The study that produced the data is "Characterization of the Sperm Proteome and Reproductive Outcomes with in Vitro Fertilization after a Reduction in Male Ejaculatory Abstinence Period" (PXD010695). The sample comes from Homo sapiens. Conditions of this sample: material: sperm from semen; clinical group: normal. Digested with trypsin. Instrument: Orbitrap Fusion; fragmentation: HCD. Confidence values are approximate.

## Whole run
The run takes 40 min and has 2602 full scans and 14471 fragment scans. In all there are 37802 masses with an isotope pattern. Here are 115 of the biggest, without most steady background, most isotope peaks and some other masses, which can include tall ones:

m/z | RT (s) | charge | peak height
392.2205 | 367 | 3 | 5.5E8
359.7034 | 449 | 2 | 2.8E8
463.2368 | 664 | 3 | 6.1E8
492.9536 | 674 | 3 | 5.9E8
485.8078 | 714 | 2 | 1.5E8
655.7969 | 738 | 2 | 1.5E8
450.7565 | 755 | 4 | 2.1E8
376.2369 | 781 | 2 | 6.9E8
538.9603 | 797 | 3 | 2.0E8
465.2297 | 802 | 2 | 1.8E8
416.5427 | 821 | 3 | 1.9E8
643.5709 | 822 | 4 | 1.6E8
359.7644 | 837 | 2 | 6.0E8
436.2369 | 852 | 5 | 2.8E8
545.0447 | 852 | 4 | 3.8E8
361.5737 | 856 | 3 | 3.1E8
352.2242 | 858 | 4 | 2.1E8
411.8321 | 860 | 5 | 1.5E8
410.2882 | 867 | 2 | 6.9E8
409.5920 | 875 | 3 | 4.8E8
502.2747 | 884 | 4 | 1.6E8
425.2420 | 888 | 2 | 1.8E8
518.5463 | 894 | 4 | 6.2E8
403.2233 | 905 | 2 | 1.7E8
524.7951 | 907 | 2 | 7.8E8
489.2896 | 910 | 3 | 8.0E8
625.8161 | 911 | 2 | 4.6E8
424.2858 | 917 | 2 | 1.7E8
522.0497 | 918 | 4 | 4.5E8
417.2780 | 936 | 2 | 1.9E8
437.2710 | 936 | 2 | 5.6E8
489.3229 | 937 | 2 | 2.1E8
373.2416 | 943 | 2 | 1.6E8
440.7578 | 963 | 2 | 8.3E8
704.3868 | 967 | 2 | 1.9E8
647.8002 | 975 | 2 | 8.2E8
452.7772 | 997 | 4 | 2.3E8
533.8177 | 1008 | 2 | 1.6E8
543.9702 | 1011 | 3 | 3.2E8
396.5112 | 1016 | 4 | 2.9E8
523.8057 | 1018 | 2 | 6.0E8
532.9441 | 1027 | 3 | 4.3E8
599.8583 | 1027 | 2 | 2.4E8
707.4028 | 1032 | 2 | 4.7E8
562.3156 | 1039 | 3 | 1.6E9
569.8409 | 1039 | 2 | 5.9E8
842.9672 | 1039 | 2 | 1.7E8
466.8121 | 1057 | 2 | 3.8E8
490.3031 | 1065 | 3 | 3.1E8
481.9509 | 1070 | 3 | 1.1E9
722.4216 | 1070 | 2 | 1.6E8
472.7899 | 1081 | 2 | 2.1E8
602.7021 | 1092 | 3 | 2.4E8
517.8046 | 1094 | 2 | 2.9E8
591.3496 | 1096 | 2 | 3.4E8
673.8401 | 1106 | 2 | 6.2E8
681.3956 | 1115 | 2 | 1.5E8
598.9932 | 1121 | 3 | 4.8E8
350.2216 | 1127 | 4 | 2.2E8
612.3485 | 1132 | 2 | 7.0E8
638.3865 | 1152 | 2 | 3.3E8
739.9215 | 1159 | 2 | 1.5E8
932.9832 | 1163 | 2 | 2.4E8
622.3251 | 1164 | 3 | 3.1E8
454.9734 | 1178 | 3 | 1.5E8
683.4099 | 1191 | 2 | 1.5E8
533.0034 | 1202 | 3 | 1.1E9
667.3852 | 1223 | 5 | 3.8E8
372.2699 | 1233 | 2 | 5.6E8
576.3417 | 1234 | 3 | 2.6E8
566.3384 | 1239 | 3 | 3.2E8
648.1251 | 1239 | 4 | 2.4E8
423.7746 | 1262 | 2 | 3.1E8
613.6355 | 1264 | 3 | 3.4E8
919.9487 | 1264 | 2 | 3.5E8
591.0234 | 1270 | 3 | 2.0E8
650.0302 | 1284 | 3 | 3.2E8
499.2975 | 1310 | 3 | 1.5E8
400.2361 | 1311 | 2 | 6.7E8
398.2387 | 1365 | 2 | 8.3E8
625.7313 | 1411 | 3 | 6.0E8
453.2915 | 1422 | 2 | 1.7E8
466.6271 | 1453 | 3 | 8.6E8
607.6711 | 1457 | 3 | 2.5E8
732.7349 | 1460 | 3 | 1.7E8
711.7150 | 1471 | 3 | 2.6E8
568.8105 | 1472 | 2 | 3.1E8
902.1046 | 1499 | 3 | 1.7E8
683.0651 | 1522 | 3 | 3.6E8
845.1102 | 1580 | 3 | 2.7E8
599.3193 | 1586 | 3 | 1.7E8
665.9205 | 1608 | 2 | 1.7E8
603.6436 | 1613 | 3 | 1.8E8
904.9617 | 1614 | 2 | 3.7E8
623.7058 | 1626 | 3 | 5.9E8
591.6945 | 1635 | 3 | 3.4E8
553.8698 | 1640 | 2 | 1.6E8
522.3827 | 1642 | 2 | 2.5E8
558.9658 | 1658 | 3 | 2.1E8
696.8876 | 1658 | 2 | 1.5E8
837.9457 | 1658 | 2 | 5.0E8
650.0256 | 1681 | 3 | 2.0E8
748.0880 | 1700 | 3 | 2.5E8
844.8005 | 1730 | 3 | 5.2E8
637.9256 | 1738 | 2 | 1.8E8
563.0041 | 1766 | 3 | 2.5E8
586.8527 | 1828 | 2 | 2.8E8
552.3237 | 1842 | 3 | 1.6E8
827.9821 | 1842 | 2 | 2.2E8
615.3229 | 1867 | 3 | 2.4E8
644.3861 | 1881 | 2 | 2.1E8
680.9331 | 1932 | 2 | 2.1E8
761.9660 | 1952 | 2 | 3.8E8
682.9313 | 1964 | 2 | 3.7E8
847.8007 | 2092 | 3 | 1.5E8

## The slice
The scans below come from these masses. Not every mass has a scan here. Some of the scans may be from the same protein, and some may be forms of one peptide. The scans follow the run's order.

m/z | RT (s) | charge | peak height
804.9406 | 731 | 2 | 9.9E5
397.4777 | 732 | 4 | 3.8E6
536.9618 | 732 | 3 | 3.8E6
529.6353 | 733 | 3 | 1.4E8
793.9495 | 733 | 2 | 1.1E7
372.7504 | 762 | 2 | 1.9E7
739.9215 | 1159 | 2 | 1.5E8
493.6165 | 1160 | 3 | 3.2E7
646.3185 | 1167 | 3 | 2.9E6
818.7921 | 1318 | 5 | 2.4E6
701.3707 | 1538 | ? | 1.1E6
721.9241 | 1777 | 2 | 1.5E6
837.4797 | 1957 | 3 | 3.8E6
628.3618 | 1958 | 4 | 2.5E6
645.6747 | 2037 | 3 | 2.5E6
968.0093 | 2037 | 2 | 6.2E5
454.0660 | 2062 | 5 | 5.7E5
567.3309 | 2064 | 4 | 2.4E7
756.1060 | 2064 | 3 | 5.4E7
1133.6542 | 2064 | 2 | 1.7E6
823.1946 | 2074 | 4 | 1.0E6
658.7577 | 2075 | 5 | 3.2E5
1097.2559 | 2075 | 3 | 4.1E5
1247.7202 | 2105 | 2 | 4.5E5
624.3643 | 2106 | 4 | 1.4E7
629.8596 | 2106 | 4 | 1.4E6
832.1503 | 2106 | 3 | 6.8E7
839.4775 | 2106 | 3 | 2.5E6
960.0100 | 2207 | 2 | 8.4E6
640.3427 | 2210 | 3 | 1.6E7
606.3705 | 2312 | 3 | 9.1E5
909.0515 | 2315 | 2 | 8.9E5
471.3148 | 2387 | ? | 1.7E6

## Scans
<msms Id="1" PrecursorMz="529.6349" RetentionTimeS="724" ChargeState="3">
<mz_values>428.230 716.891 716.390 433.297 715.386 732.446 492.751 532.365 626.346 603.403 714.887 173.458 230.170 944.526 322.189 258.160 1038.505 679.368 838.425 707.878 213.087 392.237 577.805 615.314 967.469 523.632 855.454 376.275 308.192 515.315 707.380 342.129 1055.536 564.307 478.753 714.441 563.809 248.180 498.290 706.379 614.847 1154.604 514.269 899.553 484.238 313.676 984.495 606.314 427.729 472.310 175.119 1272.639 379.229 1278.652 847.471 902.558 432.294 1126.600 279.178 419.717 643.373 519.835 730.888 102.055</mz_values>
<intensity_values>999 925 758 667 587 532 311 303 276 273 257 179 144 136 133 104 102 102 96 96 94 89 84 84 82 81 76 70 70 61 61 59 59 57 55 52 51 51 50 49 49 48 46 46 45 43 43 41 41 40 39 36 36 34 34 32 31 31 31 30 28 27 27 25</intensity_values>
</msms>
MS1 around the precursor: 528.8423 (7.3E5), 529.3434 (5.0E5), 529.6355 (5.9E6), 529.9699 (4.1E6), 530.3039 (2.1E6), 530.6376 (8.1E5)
Peaks accounted for: y1 at 376.275 | y2 at 433.297 | y3 at 532.365 | y4 at 603.403 | y5 at 732.446 | y6 at 847.471 | y7 at 944.526 | y9++ at 614.847 | b2 at 515.315 | b2++ at 258.160 | b3 at 643.373 | b3++ at 322.189 | b5 at 855.454 | b5++ at 428.230 | b6 at 984.495 | b6++ at 492.751 | b7 at 1055.536 | b8 at 1154.604 | b8++ at 577.805 | b9++ at 606.314 | y5-H2O at 714.441 | b2-NH3 at 498.290 | b3-NH3 at 626.346 | b3-NH3++ at 313.676 | b5-NH3 at 838.425 | b5-NH3++ at 419.717 | b6-NH3 at 967.469 | b6-NH3++ at 484.238 | b7-NH3 at 1038.505 | a8 at 1126.600 | precursor-H2O+++ at 523.632 | internal PD at 213.087 | internal PDE at 342.129 | imm E at 102.055 | whole tag at 230.170
Rank 1: [+229.1629]-ERQPDEAVGK[+229.1629] (prob. 99%)
From: A-kinase anchor protein 4 (AKAP4, Q5JQC9)

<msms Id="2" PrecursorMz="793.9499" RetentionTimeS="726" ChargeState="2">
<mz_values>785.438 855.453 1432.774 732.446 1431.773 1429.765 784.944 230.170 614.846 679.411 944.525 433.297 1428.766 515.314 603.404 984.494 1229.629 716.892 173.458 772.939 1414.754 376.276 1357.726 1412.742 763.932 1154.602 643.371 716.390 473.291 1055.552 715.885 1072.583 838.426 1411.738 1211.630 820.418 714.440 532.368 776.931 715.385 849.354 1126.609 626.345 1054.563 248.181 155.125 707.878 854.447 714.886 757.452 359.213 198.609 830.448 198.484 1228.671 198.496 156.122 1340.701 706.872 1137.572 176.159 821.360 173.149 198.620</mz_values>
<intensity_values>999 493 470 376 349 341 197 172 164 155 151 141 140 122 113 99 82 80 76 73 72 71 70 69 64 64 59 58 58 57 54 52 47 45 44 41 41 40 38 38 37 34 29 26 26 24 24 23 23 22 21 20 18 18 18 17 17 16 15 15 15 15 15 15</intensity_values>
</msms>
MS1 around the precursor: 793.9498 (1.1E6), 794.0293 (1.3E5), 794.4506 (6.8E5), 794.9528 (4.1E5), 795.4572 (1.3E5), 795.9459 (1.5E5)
Same neutral mass as scan 1, in a different charge state and at about the same time. Recurring here: scan 1's b8, y1, y2, y3, y4, y5, y7 and y9++.
Peaks accounted for: y1 at 376.276 | y2 at 433.297 | y3 at 532.368 | y4 at 603.404 | y5 at 732.446 | y7 at 944.525 | y8 at 1072.583 | y9++ at 614.846 | b1 at 359.213 | b2 at 515.314 | b3 at 643.371 | b5 at 855.453 | b6 at 984.494 | b8 at 1154.602 | b9 at 1211.630 | y5-H2O at 714.440 | y6-NH3 at 830.448 | b3-NH3 at 626.345 | b5-NH3 at 838.426 | b8-NH3 at 1137.572 | a8 at 1126.609 | precursor-H2O++ at 784.944 | precursor-NH3++ at 785.438 | whole tag at 230.170
Rank 1: [+229.1629]-ERQPDEAVGK[+229.1629] (prob. 99%)
From: A-kinase anchor protein 4 (AKAP4, Q5JQC9)

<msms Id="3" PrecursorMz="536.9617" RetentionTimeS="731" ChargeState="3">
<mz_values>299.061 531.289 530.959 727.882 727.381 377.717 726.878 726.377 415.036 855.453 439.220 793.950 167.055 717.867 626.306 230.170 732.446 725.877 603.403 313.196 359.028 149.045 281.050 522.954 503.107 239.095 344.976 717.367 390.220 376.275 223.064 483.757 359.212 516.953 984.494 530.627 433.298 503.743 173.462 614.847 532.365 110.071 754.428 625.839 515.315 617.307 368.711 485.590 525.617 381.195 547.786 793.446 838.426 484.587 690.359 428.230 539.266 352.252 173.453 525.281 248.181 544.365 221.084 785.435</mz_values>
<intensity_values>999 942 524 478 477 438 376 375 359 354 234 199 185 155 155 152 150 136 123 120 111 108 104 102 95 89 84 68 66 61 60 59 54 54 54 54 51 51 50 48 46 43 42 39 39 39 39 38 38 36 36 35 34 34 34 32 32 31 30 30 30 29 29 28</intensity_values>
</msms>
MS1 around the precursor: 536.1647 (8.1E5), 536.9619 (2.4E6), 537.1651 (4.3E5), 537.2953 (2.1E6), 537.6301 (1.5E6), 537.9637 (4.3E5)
Compared with scan 2, the neutral mass is about 21.98 Da heavier. Recurring here: scan 2's b1, b2, b5, y1, y2, y3 and y4. Shifted by that mass, divided by the ion's charge: that scan's y5 to 754.428, y9++ to 625.839.
Peaks accounted for: y1 at 376.275 | y2 at 433.298 | y3 at 532.365 | y4 at 603.403 | y5 at 754.428 | y5++ at 377.717 | y7++ at 483.757 | y8++ at 547.786 | y9++ at 625.839 | b1 at 359.212 | b2 at 515.315 | b5 at 855.453 | b5++ at 428.230 | b6++ at 503.743 | b7++ at 539.266 | b9++ at 617.307 | y5-H2O++ at 368.711 | b5-NH3 at 838.426 | precursor-H2O+++ at 530.959 | precursor-NH3+++ at 531.289 | whole tag at 230.170
Rank 1: [+229.1629]-ERQPDEAVGK[+229.1629] + a sodium ion in place of a proton (+21.982 Da) (site open) (prob. 90%)
From: A-kinase anchor protein 4 (AKAP4, Q5JQC9)

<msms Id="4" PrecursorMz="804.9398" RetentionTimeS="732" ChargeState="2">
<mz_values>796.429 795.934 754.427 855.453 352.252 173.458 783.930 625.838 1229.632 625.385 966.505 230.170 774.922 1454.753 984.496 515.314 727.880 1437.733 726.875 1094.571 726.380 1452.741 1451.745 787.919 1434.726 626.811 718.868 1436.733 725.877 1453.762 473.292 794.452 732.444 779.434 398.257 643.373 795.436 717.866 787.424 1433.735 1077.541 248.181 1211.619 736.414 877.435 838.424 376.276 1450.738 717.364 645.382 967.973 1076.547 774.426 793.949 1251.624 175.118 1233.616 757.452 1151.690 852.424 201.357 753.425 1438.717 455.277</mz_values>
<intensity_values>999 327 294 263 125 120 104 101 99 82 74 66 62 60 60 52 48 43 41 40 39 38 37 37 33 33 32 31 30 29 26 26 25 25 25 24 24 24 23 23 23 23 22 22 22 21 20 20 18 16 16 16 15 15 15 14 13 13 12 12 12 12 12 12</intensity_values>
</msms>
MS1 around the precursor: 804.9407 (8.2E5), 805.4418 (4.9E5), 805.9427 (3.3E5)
Same neutral mass and time as scan 3, whose b2, b5, y5 and y9++ are here too. So it is probably the same peptide, although on its own this scan gives no match.
Peaks accounted for: no ion series assigned
Rank 1: no peptide assigned

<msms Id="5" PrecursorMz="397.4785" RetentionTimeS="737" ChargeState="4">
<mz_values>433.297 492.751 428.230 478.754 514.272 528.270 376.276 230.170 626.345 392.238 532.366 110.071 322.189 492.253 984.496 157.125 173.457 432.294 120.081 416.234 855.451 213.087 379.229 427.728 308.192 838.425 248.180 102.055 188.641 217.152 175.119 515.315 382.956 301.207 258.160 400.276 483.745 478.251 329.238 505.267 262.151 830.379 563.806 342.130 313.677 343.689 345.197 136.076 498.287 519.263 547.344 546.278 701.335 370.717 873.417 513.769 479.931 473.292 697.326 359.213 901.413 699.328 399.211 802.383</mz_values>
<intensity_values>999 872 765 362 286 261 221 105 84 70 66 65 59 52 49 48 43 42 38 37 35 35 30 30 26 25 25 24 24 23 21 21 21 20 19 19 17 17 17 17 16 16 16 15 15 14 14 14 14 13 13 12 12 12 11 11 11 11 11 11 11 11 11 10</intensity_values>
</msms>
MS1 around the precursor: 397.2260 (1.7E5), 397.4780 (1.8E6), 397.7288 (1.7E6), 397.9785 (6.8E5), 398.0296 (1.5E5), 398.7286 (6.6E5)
Same neutral mass as scan 2, at another charge and at about the same time. Shared peaks include that scan's b1, b2, b5, b6, y1, y2 and y3.
Peaks accounted for: y1 at 376.276 | y1++ at 188.641 | y2 at 433.297 | y2++ at 217.152 | y3 at 532.366 | b1 at 359.213 | b2 at 515.315 | b2++ at 258.160 | b3++ at 322.189 | b4++ at 370.717 | b5 at 855.451 | b5++ at 428.230 | b6 at 984.496 | b6++ at 492.751 | b7++ at 528.270 | b2-NH3 at 498.287 | b3-NH3 at 626.345 | b3-NH3++ at 313.677 | b5-NH3 at 838.425 | b6-H2O++ at 483.745 | b7-H2O++ at 519.263 | internal PD at 213.087 | internal PDE at 342.130 | imm E at 102.055 | whole tag at 230.170
Rank 1: [+229.1629]-ERQPDEAVGK[+229.1629] (prob. 99%)
From: A-kinase anchor protein 4 (AKAP4, Q5JQC9)

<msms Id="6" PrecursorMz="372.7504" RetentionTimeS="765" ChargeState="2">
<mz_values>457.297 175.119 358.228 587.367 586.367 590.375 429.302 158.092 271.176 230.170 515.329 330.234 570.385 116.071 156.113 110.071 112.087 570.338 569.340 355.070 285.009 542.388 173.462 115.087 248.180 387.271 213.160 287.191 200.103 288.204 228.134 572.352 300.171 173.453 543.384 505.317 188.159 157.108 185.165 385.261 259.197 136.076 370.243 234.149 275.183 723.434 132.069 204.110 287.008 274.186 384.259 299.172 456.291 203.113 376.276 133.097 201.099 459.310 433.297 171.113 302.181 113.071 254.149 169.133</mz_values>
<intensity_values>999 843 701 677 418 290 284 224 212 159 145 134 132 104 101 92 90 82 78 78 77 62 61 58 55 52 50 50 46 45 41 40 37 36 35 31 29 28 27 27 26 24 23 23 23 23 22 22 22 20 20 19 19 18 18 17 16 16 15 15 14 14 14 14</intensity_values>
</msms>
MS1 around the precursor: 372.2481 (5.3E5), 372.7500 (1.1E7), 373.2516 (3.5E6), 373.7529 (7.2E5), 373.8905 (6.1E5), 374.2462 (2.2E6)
Peaks accounted for: no ion series assigned
Rank 1: not identified

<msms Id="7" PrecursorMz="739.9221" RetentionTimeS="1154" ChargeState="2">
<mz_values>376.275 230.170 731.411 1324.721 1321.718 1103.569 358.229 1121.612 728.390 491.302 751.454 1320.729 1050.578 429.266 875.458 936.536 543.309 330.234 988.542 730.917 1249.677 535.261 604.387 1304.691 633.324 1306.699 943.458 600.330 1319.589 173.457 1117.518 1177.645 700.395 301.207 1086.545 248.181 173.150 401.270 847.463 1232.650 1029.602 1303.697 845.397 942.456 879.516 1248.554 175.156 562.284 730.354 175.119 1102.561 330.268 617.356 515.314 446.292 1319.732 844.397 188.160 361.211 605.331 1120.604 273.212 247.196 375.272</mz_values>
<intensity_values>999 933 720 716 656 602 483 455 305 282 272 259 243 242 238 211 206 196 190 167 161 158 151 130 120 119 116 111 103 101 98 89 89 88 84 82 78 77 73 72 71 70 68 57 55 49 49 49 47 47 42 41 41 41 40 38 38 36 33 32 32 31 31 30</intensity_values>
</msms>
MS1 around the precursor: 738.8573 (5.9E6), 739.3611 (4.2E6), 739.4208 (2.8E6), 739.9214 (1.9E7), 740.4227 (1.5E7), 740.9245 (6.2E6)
Peaks accounted for: y1 at 376.275 | y2 at 491.302 | y3 at 604.387 | y4 at 751.454 | y5 at 879.516 | y6 at 936.536 | y7 at 1050.578 | y8 at 1121.612 | b1 at 358.229 | b2 at 429.266 | b3 at 543.309 | b4 at 600.330 | b5 at 728.390 | b6 at 875.458 | b7 at 988.542 | b8 at 1103.569 | b8-NH3 at 1086.545 | a1 at 330.234 | a2 at 401.270 | a3 at 515.314 | a5 at 700.395 | a6 at 847.463 | precursor-H2O++ at 730.917 | precursor-NH3++ at 731.411 | whole tag at 230.170
Rank 1: [+229.1629]-QANGQFIDK[+229.1629] (prob. 99%)
From: A-kinase anchor protein 4 (AKAP4, Q5JQC9)
Another precursor seems to contribute: [+229.1629]-MGGSAPPDSSWR (2+, m/z 738.86): y1 at 175.119 | y4 at 535.261 | b4 at 562.284 | b5 at 633.324 | y7 at 844.397 | b8 at 942.456

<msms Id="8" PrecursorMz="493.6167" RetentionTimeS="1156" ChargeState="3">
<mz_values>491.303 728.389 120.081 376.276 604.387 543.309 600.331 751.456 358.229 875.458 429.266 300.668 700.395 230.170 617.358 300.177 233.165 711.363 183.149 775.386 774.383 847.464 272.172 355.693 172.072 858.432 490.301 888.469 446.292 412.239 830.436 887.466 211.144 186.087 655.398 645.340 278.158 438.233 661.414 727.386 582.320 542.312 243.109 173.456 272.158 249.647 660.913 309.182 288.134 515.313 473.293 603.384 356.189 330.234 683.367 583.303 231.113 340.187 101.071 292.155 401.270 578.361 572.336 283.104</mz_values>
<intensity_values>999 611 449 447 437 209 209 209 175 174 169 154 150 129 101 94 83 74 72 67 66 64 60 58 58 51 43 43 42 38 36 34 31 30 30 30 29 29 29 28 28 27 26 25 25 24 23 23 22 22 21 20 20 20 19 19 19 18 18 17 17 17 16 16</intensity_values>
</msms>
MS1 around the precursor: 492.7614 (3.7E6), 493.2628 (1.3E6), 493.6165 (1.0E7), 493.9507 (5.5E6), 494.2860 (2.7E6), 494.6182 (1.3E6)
The same neutral mass as scan 7, at another charge and at about the same time. Shared peaks include that scan's b3, b4, b5, b6, y1, y2, y3 and y4.
Peaks accounted for: y1 at 376.276 | y2 at 491.303 | y3 at 604.387 | y4 at 751.456 | b1 at 358.229 | b2 at 429.266 | b3 at 543.309 | b4 at 600.331 | b5 at 728.389 | b6 at 875.458 | y2-H2O at 473.293 | b2-NH3 at 412.239 | b4-H2O at 582.320 | b4-NH3 at 583.303 | b5-NH3 at 711.363 | b6-NH3 at 858.432 | a1 at 330.234 | a2 at 401.270 | a3 at 515.313 | a4 at 572.336 | a5 at 700.395 | a6 at 847.464 | internal NG at 172.072 | internal AN at 186.087 | internal ANG at 243.109 | imm Q at 101.071 | imm F at 120.081 | whole tag at 230.170
Rank 1: [+229.1629]-QANGQFIDK[+229.1629] (prob. 99%)
From: A-kinase anchor protein 4 (AKAP4, Q5JQC9)

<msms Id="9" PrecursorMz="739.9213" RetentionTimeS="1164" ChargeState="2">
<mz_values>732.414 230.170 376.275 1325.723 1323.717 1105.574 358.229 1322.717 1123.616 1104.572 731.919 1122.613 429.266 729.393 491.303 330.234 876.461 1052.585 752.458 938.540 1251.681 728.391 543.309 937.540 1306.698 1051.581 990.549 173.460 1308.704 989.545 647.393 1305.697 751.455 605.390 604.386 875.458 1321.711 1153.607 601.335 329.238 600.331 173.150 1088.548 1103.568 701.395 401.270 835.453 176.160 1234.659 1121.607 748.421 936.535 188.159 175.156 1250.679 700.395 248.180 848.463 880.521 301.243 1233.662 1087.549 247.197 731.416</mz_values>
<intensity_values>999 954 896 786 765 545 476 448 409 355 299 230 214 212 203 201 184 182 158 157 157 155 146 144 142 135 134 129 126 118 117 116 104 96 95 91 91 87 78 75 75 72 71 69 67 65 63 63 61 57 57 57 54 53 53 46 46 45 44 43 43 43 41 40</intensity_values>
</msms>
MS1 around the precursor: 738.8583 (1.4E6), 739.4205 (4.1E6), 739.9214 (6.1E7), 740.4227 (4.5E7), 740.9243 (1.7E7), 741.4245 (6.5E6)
Same neutral mass as scan 8, in a different charge state and at about the same time. Recurring here: that scan's b3, b4, b5, b6, y1, y2, y3 and y4.
Peaks accounted for: y1 at 376.275 | y2 at 491.303 | y3 at 604.386 | y4 at 751.455 | y6 at 936.535 | y8 at 1121.607 | b1 at 358.229 | b2 at 429.266 | b3 at 543.309 | b4 at 600.331 | b5 at 728.391 | b6 at 875.458 | b8 at 1103.568 | a1 at 330.234 | a2 at 401.270 | a5 at 700.395 | precursor-NH3++ at 731.416 | whole tag at 230.170
Rank 1: [+229.1629]-QANGQFIDK[+229.1629] (prob. 99%)
From: A-kinase anchor protein 4 (AKAP4, Q5JQC9)

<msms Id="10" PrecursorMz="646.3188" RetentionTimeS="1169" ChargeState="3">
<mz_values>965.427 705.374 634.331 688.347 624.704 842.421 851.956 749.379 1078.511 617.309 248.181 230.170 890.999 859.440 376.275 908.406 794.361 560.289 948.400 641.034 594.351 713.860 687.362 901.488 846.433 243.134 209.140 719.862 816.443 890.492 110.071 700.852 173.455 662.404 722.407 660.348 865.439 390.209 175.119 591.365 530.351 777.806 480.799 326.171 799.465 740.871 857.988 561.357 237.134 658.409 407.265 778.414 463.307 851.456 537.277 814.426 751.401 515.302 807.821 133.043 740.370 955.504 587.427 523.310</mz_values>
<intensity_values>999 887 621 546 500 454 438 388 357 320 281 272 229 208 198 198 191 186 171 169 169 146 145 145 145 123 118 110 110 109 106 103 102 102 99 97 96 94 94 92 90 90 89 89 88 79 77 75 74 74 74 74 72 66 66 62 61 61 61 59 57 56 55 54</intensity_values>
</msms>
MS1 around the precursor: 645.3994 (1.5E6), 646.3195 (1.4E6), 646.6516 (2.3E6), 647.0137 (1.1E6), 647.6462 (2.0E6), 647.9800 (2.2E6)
Peaks accounted for: y1 at 175.119 | y3 at 390.209 | y4 at 537.277 | y5 at 634.331 | y6 at 794.361 | y7 at 908.406 | y8 at 965.427 | y9 at 1078.511 | b7 at 859.440 | y5-NH3 at 617.309 | y8-NH3 at 948.400 | imm C(cam) at 133.043 | whole tag at 230.170
Rank 1: [+229.1629]-AGIDGESIGNC[+57.0215]PFSQR (prob. 99%)
From: Chloride intracellular channel protein 5 (CLIC5, Q9NZA1)

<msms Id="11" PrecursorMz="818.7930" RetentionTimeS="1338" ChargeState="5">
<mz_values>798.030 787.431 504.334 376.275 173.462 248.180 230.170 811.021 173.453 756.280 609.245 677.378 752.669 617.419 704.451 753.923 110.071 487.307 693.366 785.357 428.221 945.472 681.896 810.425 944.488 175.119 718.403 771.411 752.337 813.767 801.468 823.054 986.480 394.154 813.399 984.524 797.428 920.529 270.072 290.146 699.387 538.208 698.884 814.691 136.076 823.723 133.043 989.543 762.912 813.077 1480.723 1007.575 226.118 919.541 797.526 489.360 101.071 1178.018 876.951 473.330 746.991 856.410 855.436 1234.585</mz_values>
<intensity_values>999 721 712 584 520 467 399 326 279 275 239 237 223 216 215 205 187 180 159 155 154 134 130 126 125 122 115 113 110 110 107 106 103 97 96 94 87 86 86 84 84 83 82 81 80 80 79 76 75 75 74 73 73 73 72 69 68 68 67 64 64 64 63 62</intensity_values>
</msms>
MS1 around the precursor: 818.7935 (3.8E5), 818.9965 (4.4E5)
Peaks accounted for: y1 at 376.275 | y2 at 504.334 | y3 at 617.419 | y4 at 704.451 | y6 at 919.541 | b6 at 855.436 | b6++ at 428.221 | b7 at 986.480 | b18+++ at 752.669 | b20++ at 1234.585 | b21+++ at 856.410 | y2-NH3 at 487.307 | y5-NH3 at 801.468 | y7-NH3 at 989.543 | imm Q at 101.071 | imm H at 110.071 | imm C(cam) at 133.043 | imm Y at 136.076 | whole tag at 230.170
Rank 1: [+229.1629]-C[+57.0215]IHSGAMPQN[+0.9840]YQDSLGHEVIVNNQC[+57.0215]STNSLQK[+229.1629] selected as M+1 (prob. 40%); or [+229.1629]-C[+57.0215]IHSGAMPQNYQ[+0.9840]DSLGHEVIVNNQC[+57.0215]STNSLQK[+229.1629] selected as M+1 (prob. 15%); or [+229.1629]-C[+57.0215]IHSGAMPQ[+0.9840]NYQDSLGHEVIVNNQC[+57.0215]STNSLQK[+229.1629] selected as M+1 (prob. 15%); or [+229.1629]-C[+57.0215]IHSGAMPQNYQDSLGHEVIVNN[+0.9840]QC[+57.0215]STNSLQK[+229.1629] selected as M+1 (prob. 5%)
From: A-kinase anchor protein 4 (AKAP4, Q5JQC9), if the peptide is right

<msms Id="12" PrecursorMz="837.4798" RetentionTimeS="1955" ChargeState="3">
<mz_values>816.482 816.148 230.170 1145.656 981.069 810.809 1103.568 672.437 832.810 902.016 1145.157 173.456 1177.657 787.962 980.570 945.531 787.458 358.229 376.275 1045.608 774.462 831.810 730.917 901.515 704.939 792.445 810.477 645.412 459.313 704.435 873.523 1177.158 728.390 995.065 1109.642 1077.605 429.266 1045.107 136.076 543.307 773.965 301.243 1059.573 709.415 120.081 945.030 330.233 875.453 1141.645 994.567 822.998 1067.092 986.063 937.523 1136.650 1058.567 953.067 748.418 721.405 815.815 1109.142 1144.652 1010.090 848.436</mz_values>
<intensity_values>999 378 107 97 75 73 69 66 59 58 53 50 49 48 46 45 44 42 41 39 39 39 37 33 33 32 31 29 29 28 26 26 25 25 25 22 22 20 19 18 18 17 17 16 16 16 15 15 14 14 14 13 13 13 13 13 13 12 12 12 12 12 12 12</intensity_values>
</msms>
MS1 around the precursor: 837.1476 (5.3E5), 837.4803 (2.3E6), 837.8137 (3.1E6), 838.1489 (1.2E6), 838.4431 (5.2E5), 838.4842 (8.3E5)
Relative to scan 7, the neutral mass is about 1031.59 Da heavier. Shared peaks include scan 7's b1, b2, b3, b5, b6, b8 and y1.
Peaks accounted for: y1 at 376.275 | y4 at 709.415 | y6 at 937.523 | y8++ at 704.435 | b1 at 358.229 | b2 at 429.266 | b3 at 543.307 | b5 at 728.390 | b6 at 875.453 | b8 at 1103.568 | b9++ at 730.917 | b10++ at 787.458 | b12++ at 901.515 | b13++ at 945.030 | b14++ at 994.567 | y2-CH4SO at 459.313 | y4-CH4SO at 645.412 | y6-CH4SO at 873.523 | y8-CH4SO++ at 672.437 | b15-NH3++ at 1059.573 | a1 at 330.233 | precursor-CH4SO+++ at 816.148 | precursor-NH3+++ at 831.810 | imm F at 120.081 | whole tag at 230.170 | y8++ 13C at 704.939 | b10++ 13C at 787.962 | precursor-CH4SO+++ 13C at 816.482 | b12++ 13C at 902.016 | b14++ 13C at 995.065
Rank 1: [+229.1629]-QANGQFIDK[+229.1629]LVESVM[+15.9949]K[+229.1629] (prob. 99%)
From: A-kinase anchor protein 4 (AKAP4, Q5JQC9)

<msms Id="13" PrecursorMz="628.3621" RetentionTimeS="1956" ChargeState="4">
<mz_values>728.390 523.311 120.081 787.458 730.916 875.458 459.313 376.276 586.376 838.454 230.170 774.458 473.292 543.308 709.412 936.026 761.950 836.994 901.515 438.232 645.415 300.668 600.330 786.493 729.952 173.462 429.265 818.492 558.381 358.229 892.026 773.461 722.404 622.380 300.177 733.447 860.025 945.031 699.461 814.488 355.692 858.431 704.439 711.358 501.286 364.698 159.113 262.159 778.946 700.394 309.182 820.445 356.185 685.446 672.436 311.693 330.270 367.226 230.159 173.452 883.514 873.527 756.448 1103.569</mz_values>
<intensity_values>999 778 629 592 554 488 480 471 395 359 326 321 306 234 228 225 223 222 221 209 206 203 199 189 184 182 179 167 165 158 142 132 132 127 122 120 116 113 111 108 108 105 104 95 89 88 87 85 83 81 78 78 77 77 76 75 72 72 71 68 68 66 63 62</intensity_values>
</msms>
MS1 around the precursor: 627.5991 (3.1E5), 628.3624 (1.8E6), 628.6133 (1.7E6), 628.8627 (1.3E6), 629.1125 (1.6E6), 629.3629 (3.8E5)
Same neutral mass as scan 12, at another charge and at about the same time. Recurring here: that scan's b8, b9++, b10++, b12++, b13++, y1, y4 and y8++.
Peaks accounted for: y1 at 376.276 | y2 at 523.311 | y2++ at 262.159 | y3 at 622.380 | y3++ at 311.693 | y4 at 709.412 | y5 at 838.454 | y8++ at 704.439 | y9++ at 761.950 | y10++ at 818.492 | y11++ at 892.026 | b1 at 358.229 | b2 at 429.265 | b3 at 543.308 | b4 at 600.330 | b5 at 728.390 | b6 at 875.458 | b8 at 1103.569 | b9++ at 730.916 | b10++ at 787.458 | b11++ at 836.994 | b12++ at 901.515 | b13++ at 945.031 | y2-CH4SO at 459.313 | y2-CH4SO++ at 230.159 | y3-CH4SO at 558.381 | y4-CH4SO at 645.415 | y5-CH4SO at 774.458 | y5-H2O at 820.445 | y6-CH4SO at 873.527 | y8-CH4SO++ at 672.436 | y9-CH4SO++ at 729.952 | y10-CH4SO++ at 786.493 | y11-CH4SO++ at 860.025 | y11-NH3++ at 883.514 | b5-NH3 at 711.358 | b6-NH3 at 858.431 | b9-NH3++ at 722.404 | b10-NH3++ at 778.946 | b13-H2O++ at 936.026 | a5 at 700.394 | internal DK[+229.1629] at 473.292 | internal IDK[+229.1629] at 586.376 | internal DK[+229.1629]LV at 685.446 | internal IDK[+229.1629]L at 699.461 | internal FIDK[+229.1629] at 733.447 | imm F at 120.081 | whole tag at 230.170
Rank 1: [+229.1629]-QANGQFIDK[+229.1629]LVESVM[+15.9949]K[+229.1629] (prob. 99%)
From: A-kinase anchor protein 4 (AKAP4, Q5JQC9)

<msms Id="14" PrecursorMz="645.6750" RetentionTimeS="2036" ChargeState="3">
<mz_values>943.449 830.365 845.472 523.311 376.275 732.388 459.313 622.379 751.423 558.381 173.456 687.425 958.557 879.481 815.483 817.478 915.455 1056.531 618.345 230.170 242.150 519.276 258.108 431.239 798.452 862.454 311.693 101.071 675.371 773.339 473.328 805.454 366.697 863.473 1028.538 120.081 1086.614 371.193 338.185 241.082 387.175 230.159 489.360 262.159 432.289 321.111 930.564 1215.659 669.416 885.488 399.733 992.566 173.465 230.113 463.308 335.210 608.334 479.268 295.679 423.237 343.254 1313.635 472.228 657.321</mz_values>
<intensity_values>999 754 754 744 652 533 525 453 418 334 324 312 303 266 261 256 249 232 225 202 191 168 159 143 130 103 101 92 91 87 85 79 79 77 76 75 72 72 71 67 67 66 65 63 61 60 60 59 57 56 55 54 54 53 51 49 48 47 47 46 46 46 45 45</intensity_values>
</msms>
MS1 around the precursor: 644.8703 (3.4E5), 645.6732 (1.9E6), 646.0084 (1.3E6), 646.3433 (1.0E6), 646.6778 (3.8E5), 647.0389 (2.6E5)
Peaks accounted for: y1 at 376.275 | y2 at 523.311 | y2++ at 262.159 | y3 at 622.379 | y3++ at 311.693 | y4 at 751.423 | y5 at 879.481 | y6 at 992.566 | b5 at 773.339 | b6 at 830.365 | b7 at 943.449 | b8 at 1056.531 | b10 at 1313.635 | y2-CH4SO at 459.313 | y2-CH4SO++ at 230.159 | y3-CH4SO at 558.381 | y4-CH4SO at 687.425 | y5-CH4SO at 815.483 | y5-NH3 at 862.454 | y5-H2O++ at 431.239 | b3-H3PO4 at 519.276 | b4-H3PO4 at 618.345 | b5-H3PO4 at 675.371 | b6-H3PO4 at 732.388 | b7-H3PO4 at 845.472 | b8-H3PO4 at 958.557 | b9-H3PO4 at 1086.614 | b10-H3PO4 at 1215.659 | a7 at 915.455 | a8 at 1028.538 | internal QE-CO at 230.113 | internal LQ at 242.150 | internal QE at 258.108 | internal LQE at 371.193 | imm Q at 101.071 | whole tag at 230.170
Rank 1: [+229.1629]-GYS[+79.9663]VGGLLQEVM[+15.9949]K[+229.1629] (prob. 98%)
From: A-kinase anchor protein 4 (AKAP4, Q5JQC9)

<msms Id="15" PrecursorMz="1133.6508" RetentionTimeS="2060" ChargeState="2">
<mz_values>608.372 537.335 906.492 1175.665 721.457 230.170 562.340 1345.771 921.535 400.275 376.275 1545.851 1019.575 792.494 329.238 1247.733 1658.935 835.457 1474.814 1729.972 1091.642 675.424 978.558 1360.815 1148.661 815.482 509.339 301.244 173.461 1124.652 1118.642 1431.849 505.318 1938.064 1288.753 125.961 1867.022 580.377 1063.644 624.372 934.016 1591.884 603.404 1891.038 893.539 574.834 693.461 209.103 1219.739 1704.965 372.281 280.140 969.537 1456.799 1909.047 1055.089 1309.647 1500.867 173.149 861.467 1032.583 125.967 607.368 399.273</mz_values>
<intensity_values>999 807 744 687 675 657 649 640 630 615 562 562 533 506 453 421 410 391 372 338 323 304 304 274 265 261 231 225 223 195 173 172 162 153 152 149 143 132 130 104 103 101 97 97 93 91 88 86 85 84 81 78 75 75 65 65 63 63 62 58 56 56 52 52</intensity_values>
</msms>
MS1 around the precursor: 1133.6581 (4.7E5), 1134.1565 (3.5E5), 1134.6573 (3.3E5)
Peaks accounted for: y1 at 376.275 | y2 at 505.318 | y3 at 562.340 | y4 at 675.424 | y5 at 835.457 | y6 at 906.492 | y7 at 1019.575 | y8 at 1118.642 | y9 at 1175.665 | y10 at 1288.753 | y11 at 1345.771 | y12 at 1474.814 | y13 at 1545.851 | y14 at 1658.935 | y15 at 1729.972 | y16 at 1867.022 | y16++ at 934.016 | y17 at 1938.064 | y17++ at 969.537 | b1 at 329.238 | b2 at 400.275 | b3 at 537.335 | b4 at 608.372 | b5 at 721.457 | b6 at 792.494 | b7 at 921.535 | b8 at 978.558 | b9 at 1091.642 | b10 at 1148.661 | b10++ at 574.834 | b11 at 1247.733 | b11++ at 624.372 | b12 at 1360.815 | b13 at 1431.849 | b14 at 1591.884 | b15 at 1704.965 | b17 at 1891.038 | y12-H2O at 1456.799 | a1 at 301.244 | a2 at 372.281 | a3 at 509.339 | a4 at 580.377 | a5 at 693.461 | a7 at 893.539 | a9 at 1063.644 | a11 at 1219.739 | precursor-H2O++ at 1124.652 | internal AH at 209.103 | internal AHA at 280.140 | whole tag at 230.170
Rank 1: [+229.1629]-VAHALAEGLGVIAC[+57.0215]IGEK[+229.1629] (prob. 99%)
From: Triosephosphate isomerase (TPI1, P60174)

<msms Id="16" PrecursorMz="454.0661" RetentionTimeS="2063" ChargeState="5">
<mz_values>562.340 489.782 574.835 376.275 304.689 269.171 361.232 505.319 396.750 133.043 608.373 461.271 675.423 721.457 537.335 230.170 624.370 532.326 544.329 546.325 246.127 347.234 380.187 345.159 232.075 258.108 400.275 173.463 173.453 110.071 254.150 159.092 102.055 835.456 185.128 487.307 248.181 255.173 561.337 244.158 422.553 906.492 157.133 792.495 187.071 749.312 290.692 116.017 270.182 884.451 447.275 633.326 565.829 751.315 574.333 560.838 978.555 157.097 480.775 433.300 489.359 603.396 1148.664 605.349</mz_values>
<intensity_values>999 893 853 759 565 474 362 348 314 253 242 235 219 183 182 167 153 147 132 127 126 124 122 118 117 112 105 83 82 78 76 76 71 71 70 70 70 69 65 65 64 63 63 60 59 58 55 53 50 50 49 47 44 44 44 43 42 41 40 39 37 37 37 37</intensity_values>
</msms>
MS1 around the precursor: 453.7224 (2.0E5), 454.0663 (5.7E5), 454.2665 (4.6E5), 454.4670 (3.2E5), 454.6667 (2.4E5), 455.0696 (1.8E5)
The same neutral mass as scan 15, in a different charge state and at about the same time. Recurring here: scan 15's b10++, b11++, y1, y2, y3, y4, y5 and y6.
Peaks accounted for: y1 at 376.275 | y2 at 505.319 | y3 at 562.340 | y4 at 675.423 | y5 at 835.456 | y6 at 906.492 | b2 at 400.275 | b3 at 537.335 | b3++ at 269.171 | b4 at 608.373 | b4++ at 304.689 | b5 at 721.457 | b5++ at 361.232 | b6 at 792.495 | b6++ at 396.750 | b7++ at 461.271 | b8 at 978.555 | b8++ at 489.782 | b9++ at 546.325 | b10 at 1148.664 | b10++ at 574.835 | b11++ at 624.370 | y2-H2O at 487.307 | y2-H2O++ at 244.158 | y3-H2O at 544.329 | b8-H2O++ at 480.775 | b10-H2O++ at 565.829 | internal GV at 157.097 | internal AL-CO at 157.133 | internal AL at 185.128 | internal EG at 187.071 | internal AC[+57.0215] at 232.075 | internal AEG at 258.108 | internal LGV at 270.182 | internal IAC[+57.0215] at 345.159 | imm E at 102.055 | imm H at 110.071 | imm C(cam) at 133.043 | whole tag at 230.170
Rank 1: [+229.1629]-VAHALAEGLGVIAC[+57.0215]IGEK[+229.1629] (prob. 99%)
From: Triosephosphate isomerase (TPI1, P60174)

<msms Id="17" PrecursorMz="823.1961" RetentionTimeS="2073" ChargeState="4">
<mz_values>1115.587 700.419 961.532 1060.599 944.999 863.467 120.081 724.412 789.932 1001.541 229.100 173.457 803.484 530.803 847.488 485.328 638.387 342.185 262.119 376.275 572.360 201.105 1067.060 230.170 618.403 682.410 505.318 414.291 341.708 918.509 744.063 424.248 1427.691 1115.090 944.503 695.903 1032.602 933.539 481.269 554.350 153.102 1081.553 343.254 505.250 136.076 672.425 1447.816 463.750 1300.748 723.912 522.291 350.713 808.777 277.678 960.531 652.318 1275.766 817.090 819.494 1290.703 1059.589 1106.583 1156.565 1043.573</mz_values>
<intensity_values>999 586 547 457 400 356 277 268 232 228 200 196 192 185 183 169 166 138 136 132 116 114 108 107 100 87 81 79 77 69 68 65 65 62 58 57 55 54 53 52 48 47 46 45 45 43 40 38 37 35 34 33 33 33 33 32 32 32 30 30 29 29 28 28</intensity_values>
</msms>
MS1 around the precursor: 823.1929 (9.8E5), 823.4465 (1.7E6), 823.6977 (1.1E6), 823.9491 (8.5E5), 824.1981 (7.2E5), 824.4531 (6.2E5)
Peaks accounted for: y1 at 376.275 | y2 at 505.318 | y3 at 618.403 | y5 at 803.484 | y6 at 918.509 | y7 at 1275.766 | y7++ at 638.387 | y8++ at 695.903 | y9 at 1447.816 | y9++ at 724.412 | y10++ at 789.932 | y11++ at 863.467 | y12++ at 944.999 | y13++ at 1001.541 | y14++ at 1067.060 | y15++ at 1115.587 | y15+++ at 744.063 | b1 at 343.254 | b2 at 414.291 | b3 at 485.328 | b4 at 572.360 | b5 at 700.419 | b6 at 847.488 | b7 at 961.532 | b8 at 1060.599 | y15-H2O++ at 1106.583 | b4-H2O at 554.350 | b5-H2O at 682.410 | b7-NH3 at 944.503 | b8-NH3 at 1043.573 | a5 at 672.425 | a6 at 819.494 | a7 at 933.539 | a8 at 1032.602 | internal PM-CO at 201.105 | internal PM at 229.100 | internal FN at 262.119 | internal PML at 342.185 | internal PMLY at 505.250 | internal PMLYF at 652.318 | imm F at 120.081 | imm Y at 136.076 | whole tag at 230.170
Rank 1: [+229.1629]-IAASQFNVPMLYFMGDK[+229.1629]DGQLEK[+229.1629] (prob. 99%)
From: A-kinase anchor protein 4 (AKAP4, Q5JQC9)

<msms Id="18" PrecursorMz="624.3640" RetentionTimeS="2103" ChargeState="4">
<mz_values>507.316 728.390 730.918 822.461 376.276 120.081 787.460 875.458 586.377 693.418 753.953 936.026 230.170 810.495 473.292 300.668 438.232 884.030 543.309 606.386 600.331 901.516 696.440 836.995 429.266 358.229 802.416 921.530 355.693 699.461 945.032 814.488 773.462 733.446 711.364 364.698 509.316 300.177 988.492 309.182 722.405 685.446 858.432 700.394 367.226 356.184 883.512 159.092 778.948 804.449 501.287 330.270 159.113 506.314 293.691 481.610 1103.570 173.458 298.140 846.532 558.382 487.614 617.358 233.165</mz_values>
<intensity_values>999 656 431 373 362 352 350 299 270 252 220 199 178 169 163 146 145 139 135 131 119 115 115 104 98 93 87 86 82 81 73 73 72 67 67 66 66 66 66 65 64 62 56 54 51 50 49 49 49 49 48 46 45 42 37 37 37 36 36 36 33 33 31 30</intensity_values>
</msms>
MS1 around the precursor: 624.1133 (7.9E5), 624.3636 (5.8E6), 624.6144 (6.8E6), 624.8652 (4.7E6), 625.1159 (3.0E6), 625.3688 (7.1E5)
Compared with scan 12, the neutral mass is about 15.99 Da lighter. The peaks in common include scan 12's b5, b6, b8, b9++, b10++, b12++, b13++ and y1. Shifted by that mass, divided by the ion's charge: scan 12's y4 to 693.418, y6 to 921.530, y8++ to 696.440.
Peaks accounted for: y1 at 376.276 | y2 at 507.316 | y3 at 606.386 | y4 at 693.418 | y5 at 822.461 | y6 at 921.530 | y8++ at 696.440 | y9++ at 753.953 | y10++ at 810.495 | y11++ at 884.030 | b1 at 358.229 | b2 at 429.266 | b3 at 543.309 | b4 at 600.331 | b5 at 728.390 | b6 at 875.458 | b8 at 1103.570 | b9++ at 730.918 | b10++ at 787.460 | b11++ at 836.995 | b12++ at 901.516 | b13++ at 945.032 | y5-H2O at 804.449 | b5-NH3 at 711.364 | b6-NH3 at 858.432 | b9-NH3++ at 722.405 | b10-NH3++ at 778.948 | b13-H2O++ at 936.026 | a5 at 700.394 | internal DK[+229.1629] at 473.292 | internal IDK[+229.1629] at 586.377 | internal DK[+229.1629]LV at 685.446 | internal IDK[+229.1629]L at 699.461 | internal FIDK[+229.1629] at 733.446 | imm F at 120.081 | whole tag at 230.170
Rank 1: [+229.1629]-QANGQFIDK[+229.1629]LVESVMK[+229.1629] (prob. 99%)
From: A-kinase anchor protein 4 (AKAP4, Q5JQC9)

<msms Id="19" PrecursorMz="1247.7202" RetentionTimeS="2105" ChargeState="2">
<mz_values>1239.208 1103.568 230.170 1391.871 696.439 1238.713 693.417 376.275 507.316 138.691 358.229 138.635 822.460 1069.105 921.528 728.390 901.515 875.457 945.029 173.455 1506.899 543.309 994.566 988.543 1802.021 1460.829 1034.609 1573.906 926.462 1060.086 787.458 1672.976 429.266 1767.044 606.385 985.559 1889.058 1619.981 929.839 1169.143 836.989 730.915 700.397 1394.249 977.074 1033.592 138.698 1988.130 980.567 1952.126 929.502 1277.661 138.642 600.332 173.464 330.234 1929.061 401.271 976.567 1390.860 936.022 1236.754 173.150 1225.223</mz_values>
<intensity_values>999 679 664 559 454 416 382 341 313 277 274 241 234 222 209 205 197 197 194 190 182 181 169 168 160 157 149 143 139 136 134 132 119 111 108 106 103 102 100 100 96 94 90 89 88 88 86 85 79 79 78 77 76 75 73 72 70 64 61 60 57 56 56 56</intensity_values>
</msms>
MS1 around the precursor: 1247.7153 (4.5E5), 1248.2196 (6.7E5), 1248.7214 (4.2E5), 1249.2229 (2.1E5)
The same neutral mass as scan 18, at another charge and at about the same time. Shared peaks include scan 18's b13++, y1, y2, y3, y4, y5, y6 and y8++.
Peaks accounted for: y1 at 376.275 | y2 at 507.316 | y3 at 606.385 | y4 at 693.417 | y5 at 822.460 | y6 at 921.528 | y7 at 1034.609 | y8 at 1391.871 | y8++ at 696.439 | y9 at 1506.899 | y10 at 1619.981 | y11 at 1767.044 | y13 at 1952.126 | y13++ at 976.567 | y14++ at 1033.592 | y15++ at 1069.105 | b1 at 358.229 | b2 at 429.266 | b3 at 543.309 | b4 at 600.332 | b5 at 728.390 | b6 at 875.457 | b7 at 988.543 | b8 at 1103.568 | b9 at 1460.829 | b9++ at 730.915 | b10 at 1573.906 | b10++ at 787.458 | b11 at 1672.976 | b11++ at 836.989 | b12 at 1802.021 | b12++ at 901.515 | b13 at 1889.058 | b13++ at 945.029 | b14 at 1988.130 | b14++ at 994.566 | b15++ at 1060.086 | b13-H2O++ at 936.022 | b14-H2O++ at 985.559 | a1 at 330.234 | a2 at 401.271 | a5 at 700.397 | precursor-H2O++ at 1238.713 | precursor-NH3++ at 1239.208 | whole tag at 230.170 | y13++ 13C at 977.074
Rank 1: [+229.1629]-QANGQFIDK[+229.1629]LVESVMK[+229.1629] (prob. 99%)
From: A-kinase anchor protein 4 (AKAP4, Q5JQC9)

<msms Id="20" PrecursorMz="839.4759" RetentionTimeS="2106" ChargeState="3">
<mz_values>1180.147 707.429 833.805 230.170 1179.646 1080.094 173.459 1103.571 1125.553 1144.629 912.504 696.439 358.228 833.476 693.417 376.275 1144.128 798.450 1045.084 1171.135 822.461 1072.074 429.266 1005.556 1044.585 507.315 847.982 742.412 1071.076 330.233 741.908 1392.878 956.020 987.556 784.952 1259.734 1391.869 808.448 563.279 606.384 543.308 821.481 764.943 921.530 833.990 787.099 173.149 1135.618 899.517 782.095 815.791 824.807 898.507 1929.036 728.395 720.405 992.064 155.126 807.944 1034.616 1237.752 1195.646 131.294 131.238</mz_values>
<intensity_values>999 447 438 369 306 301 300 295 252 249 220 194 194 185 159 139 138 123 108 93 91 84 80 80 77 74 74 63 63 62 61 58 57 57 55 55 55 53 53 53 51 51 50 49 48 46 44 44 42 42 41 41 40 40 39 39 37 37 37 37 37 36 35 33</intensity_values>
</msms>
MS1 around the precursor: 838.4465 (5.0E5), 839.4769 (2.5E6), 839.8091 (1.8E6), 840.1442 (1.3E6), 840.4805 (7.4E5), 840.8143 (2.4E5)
Against scan 18, this peptide measures about 21.98 Da heavier. Shared peaks include scan 18's b5, y1, y2, y3, y4, y5, y6 and y8++. Moved by the same mass, divided by the ion's charge: scan 18's b8 to 1125.553, b9++ to 741.908, b10++ to 798.450, b11++ to 847.982, b12++ to 912.504.
Peaks accounted for: y1 at 376.275 | y2 at 507.315 | y3 at 606.384 | y4 at 693.417 | y5 at 822.461 | y6 at 921.530 | y7 at 1034.616 | y8 at 1391.869 | y8++ at 696.439 | y9++ at 764.943 | y10++ at 821.481 | y13++ at 987.556 | y14++ at 1044.585 | y15++ at 1080.094 | y15+++ at 720.405 | b1 at 358.228 | b2 at 429.266 | b3 at 543.308 | b5 at 728.395 | b8 at 1125.553 | b9++ at 741.908 | b10++ at 798.450 | b11++ at 847.982 | b12++ at 912.504 | b13++ at 956.020 | b14++ at 1005.556 | b15++ at 1071.076 | a1 at 330.233 | precursor-H2O+++ at 833.476 | precursor-NH3+++ at 833.805 | internal D[+21.9819]K[+229.1629]LV at 707.429 | whole tag at 230.170 | b9++ 13C at 742.412 | y14++ 13C at 1045.084 | y8 13C at 1392.878
Rank 1: [+229.1629]-QANGQFIDK[+229.1629]LVESVMK[+229.1629] with a sodium ion in place of a proton (+21.982 Da); the site is not settled (prob. 90%)
From: A-kinase anchor protein 4 (AKAP4, Q5JQC9)

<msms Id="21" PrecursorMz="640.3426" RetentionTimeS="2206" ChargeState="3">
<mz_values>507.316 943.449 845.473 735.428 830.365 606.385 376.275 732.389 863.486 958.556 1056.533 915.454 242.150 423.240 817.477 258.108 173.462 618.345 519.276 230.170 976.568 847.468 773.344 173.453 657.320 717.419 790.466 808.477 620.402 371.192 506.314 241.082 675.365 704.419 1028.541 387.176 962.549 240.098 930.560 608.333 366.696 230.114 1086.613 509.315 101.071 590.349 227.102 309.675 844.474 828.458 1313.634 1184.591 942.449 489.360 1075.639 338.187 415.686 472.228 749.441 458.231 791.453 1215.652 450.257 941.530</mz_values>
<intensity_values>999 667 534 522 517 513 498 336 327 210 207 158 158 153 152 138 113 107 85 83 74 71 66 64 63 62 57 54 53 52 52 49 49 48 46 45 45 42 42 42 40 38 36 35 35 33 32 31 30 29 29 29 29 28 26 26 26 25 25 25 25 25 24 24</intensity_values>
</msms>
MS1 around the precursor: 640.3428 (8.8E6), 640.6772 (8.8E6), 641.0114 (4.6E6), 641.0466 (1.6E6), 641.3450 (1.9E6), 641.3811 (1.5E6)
Compared with scan 14, the neutral mass is about 16.00 Da lighter. Shared peaks include scan 14's b5, b6, b7, b8, b10 and y1. Moved by the same mass: scan 14's y2 to 507.316, y3 to 606.385, y4 to 735.428, y5 to 863.486, y6 to 976.568.
Peaks accounted for: y1 at 376.275 | y2 at 507.316 | y3 at 606.385 | y4 at 735.428 | y5 at 863.486 | y6 at 976.568 | b2 at 450.257 | b5 at 773.344 | b6 at 830.365 | b7 at 943.449 | b8 at 1056.533 | b9 at 1184.591 | b10 at 1313.634 | y4-H2O at 717.419 | y5-H2O++ at 423.240 | b3-H3PO4 at 519.276 | b4-H3PO4 at 618.345 | b5-H3PO4 at 675.365 | b6-H3PO4 at 732.389 | b7-H3PO4 at 845.473 | b8-H3PO4 at 958.556 | b9-H3PO4 at 1086.613 | b10-H3PO4 at 1215.652 | a7 at 915.454 | a8 at 1028.541 | internal QE-CO at 230.114 | internal QE-H2O at 240.098 | internal LQ at 242.150 | internal QE at 258.108 | internal LQE at 371.192 | imm Q at 101.071 | whole tag at 230.170
Rank 1: [+229.1629]-GYS[+79.9663]VGGLLQEVMK[+229.1629] (prob. 99%)
From: A-kinase anchor protein 4 (AKAP4, Q5JQC9)

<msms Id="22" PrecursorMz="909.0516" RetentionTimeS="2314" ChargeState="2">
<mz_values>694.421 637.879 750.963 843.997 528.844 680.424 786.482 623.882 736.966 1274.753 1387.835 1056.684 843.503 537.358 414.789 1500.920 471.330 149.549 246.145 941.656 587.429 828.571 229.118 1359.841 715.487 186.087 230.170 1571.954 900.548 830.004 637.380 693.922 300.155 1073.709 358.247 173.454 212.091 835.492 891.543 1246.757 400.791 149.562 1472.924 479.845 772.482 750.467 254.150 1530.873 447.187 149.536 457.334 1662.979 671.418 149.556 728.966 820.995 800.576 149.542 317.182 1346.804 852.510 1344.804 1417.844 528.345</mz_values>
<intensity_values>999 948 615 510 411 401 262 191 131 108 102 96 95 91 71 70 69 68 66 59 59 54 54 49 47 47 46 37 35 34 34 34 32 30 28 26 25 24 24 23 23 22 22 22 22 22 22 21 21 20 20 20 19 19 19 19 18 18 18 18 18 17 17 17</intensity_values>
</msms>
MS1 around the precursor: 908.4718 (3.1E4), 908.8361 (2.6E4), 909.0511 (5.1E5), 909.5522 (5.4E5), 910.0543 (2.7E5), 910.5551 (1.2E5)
Peaks accounted for: y2 at 246.145 | y3 at 317.182 | b1 at 587.429 | b2 at 715.487 | b3 at 828.571 | b4 at 941.656 | b5 at 1056.684 | b5++ at 528.844 | b6 at 1274.753 | b6++ at 637.879 | b7 at 1387.835 | b7++ at 694.421 | b8 at 1500.920 | b8++ at 750.963 | b9 at 1571.954 | b9++ at 786.482 | b10++ at 843.503 | y2-NH3 at 229.118 | y3-NH3 at 300.155 | a3 at 800.576 | a6 at 1246.757 | a7 at 1359.841 | a8 at 1472.924 | internal AN at 186.087 | internal LDW[+31.9898] at 447.187 | whole tag at 230.170
Rank 1: [+229.1629]-K[+229.1629]QLLDW[+31.9898]LLANL (prob. 90%)
From: A-kinase anchor protein 4 (AKAP4, Q5JQC9)

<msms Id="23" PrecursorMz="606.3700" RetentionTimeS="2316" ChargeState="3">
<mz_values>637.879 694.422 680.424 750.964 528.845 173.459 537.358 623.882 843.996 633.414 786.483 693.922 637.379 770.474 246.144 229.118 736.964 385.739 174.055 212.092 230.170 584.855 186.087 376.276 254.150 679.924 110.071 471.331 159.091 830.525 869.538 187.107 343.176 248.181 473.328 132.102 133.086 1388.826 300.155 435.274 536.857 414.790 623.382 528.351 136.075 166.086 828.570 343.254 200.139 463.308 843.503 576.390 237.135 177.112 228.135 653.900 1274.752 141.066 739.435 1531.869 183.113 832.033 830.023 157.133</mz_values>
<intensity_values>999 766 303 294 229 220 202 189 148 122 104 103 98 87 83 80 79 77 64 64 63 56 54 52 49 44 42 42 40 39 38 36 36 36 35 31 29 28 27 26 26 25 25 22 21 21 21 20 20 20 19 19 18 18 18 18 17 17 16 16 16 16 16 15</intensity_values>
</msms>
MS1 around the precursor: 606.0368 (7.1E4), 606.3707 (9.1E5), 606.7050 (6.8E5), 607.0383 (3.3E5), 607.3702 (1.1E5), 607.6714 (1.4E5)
The same neutral mass as scan 22, in a different charge state and at about the same time. Shared peaks include scan 22's b5++, b6, b6++, b7++, b8++, b9++, b10++ and y2.
Peaks accounted for: y1 at 132.102 | y2 at 246.144 | b3 at 828.570 | b3++ at 414.790 | b4++ at 471.331 | b5++ at 528.845 | b6 at 1274.752 | b6++ at 637.879 | b7++ at 694.422 | b8++ at 750.964 | b9++ at 786.483 | b10++ at 843.503 | y2-H2O at 228.135 | y2-NH3 at 229.118 | y3-NH3 at 300.155 | internal AN at 186.087 | imm W at 159.091 | whole tag at 230.170
Rank 1: [+229.1629]-K[+229.1629]QLLDW[+31.9898]LLANL (prob. 90%)
From: A-kinase anchor protein 4 (AKAP4, Q5JQC9)

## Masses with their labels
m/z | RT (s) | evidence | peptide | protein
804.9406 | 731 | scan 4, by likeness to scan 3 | [+229.1629]-ERQPDEAVGK[+229.1629] with a sodium ion in place of a proton (+21.982 Da); the site is not settled | AKAP4
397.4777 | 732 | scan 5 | [+229.1629]-ERQPDEAVGK[+229.1629] | AKAP4
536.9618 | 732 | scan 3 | [+229.1629]-ERQPDEAVGK[+229.1629] with a sodium ion in place of a proton (+21.982 Da); the site is not settled | AKAP4
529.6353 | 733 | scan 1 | [+229.1629]-ERQPDEAVGK[+229.1629] | AKAP4
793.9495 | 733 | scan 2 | [+229.1629]-ERQPDEAVGK[+229.1629] | AKAP4
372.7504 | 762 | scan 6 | unknown | -
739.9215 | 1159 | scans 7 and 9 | [+229.1629]-QANGQFIDK[+229.1629] | AKAP4
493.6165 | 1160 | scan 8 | [+229.1629]-QANGQFIDK[+229.1629] | AKAP4
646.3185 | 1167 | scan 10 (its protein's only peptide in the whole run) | [+229.1629]-AGIDGESIGNC[+57.0215]PFSQR | CLIC5 (rests on one peptide)
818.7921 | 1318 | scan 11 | [+229.1629]-C[+57.0215]IHSGAMPQN[+0.9840]YQDSLGHEVIVNNQC[+57.0215]STNSLQK[+229.1629] selected as M+1 (only a guess) | AKAP4, if the peptide is right
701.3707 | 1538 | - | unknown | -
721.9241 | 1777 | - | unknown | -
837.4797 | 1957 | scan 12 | [+229.1629]-QANGQFIDK[+229.1629]LVESVM[+15.9949]K[+229.1629] | AKAP4
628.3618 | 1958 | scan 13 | [+229.1629]-QANGQFIDK[+229.1629]LVESVM[+15.9949]K[+229.1629] | AKAP4
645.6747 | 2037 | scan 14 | [+229.1629]-GYS[+79.9663]VGGLLQEVM[+15.9949]K[+229.1629] | AKAP4
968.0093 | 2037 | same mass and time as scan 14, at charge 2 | [+229.1629]-GYS[+79.9663]VGGLLQEVM[+15.9949]K[+229.1629] | AKAP4
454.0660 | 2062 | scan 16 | [+229.1629]-VAHALAEGLGVIAC[+57.0215]IGEK[+229.1629] | TPI1
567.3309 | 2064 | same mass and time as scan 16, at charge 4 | [+229.1629]-VAHALAEGLGVIAC[+57.0215]IGEK[+229.1629] | TPI1
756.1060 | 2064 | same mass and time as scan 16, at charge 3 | [+229.1629]-VAHALAEGLGVIAC[+57.0215]IGEK[+229.1629] | TPI1
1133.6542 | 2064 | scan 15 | [+229.1629]-VAHALAEGLGVIAC[+57.0215]IGEK[+229.1629] | TPI1
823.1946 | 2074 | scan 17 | [+229.1629]-IAASQFNVPMLYFMGDK[+229.1629]DGQLEK[+229.1629] | AKAP4
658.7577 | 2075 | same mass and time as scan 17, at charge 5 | [+229.1629]-IAASQFNVPMLYFMGDK[+229.1629]DGQLEK[+229.1629] | AKAP4
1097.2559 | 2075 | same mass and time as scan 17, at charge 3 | [+229.1629]-IAASQFNVPMLYFMGDK[+229.1629]DGQLEK[+229.1629] | AKAP4
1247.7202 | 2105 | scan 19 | [+229.1629]-QANGQFIDK[+229.1629]LVESVMK[+229.1629] | AKAP4
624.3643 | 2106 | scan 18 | [+229.1629]-QANGQFIDK[+229.1629]LVESVMK[+229.1629] | AKAP4
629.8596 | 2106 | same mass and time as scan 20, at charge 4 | [+229.1629]-QANGQFIDK[+229.1629]LVESVMK[+229.1629] plus a sodium ion in place of a proton (+21.982 Da), site not determined | AKAP4
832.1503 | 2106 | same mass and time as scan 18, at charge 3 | [+229.1629]-QANGQFIDK[+229.1629]LVESVMK[+229.1629] | AKAP4
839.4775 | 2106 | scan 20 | [+229.1629]-QANGQFIDK[+229.1629]LVESVMK[+229.1629] plus a sodium ion in place of a proton (+21.982 Da), site not determined | AKAP4
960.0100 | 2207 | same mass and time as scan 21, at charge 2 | [+229.1629]-GYS[+79.9663]VGGLLQEVMK[+229.1629] | AKAP4
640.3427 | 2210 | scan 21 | [+229.1629]-GYS[+79.9663]VGGLLQEVMK[+229.1629] | AKAP4
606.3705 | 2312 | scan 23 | [+229.1629]-K[+229.1629]QLLDW[+31.9898]LLANL | AKAP4
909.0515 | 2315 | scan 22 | [+229.1629]-K[+229.1629]QLLDW[+31.9898]LLANL | AKAP4
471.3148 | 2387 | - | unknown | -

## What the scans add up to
- Scans 1, 2, 3, 5, 7, 8, 9, 12, 13, 14, 17, 18, 19, 20, 21, 22 and 23: 6 peptides of A-kinase anchor protein 4 (AKAP4, Q5JQC9). These scans cover residues 691-706, 781-803, 815-827, 831-840 and 844-854 of its 854 residues. Scan 11 may belong here too.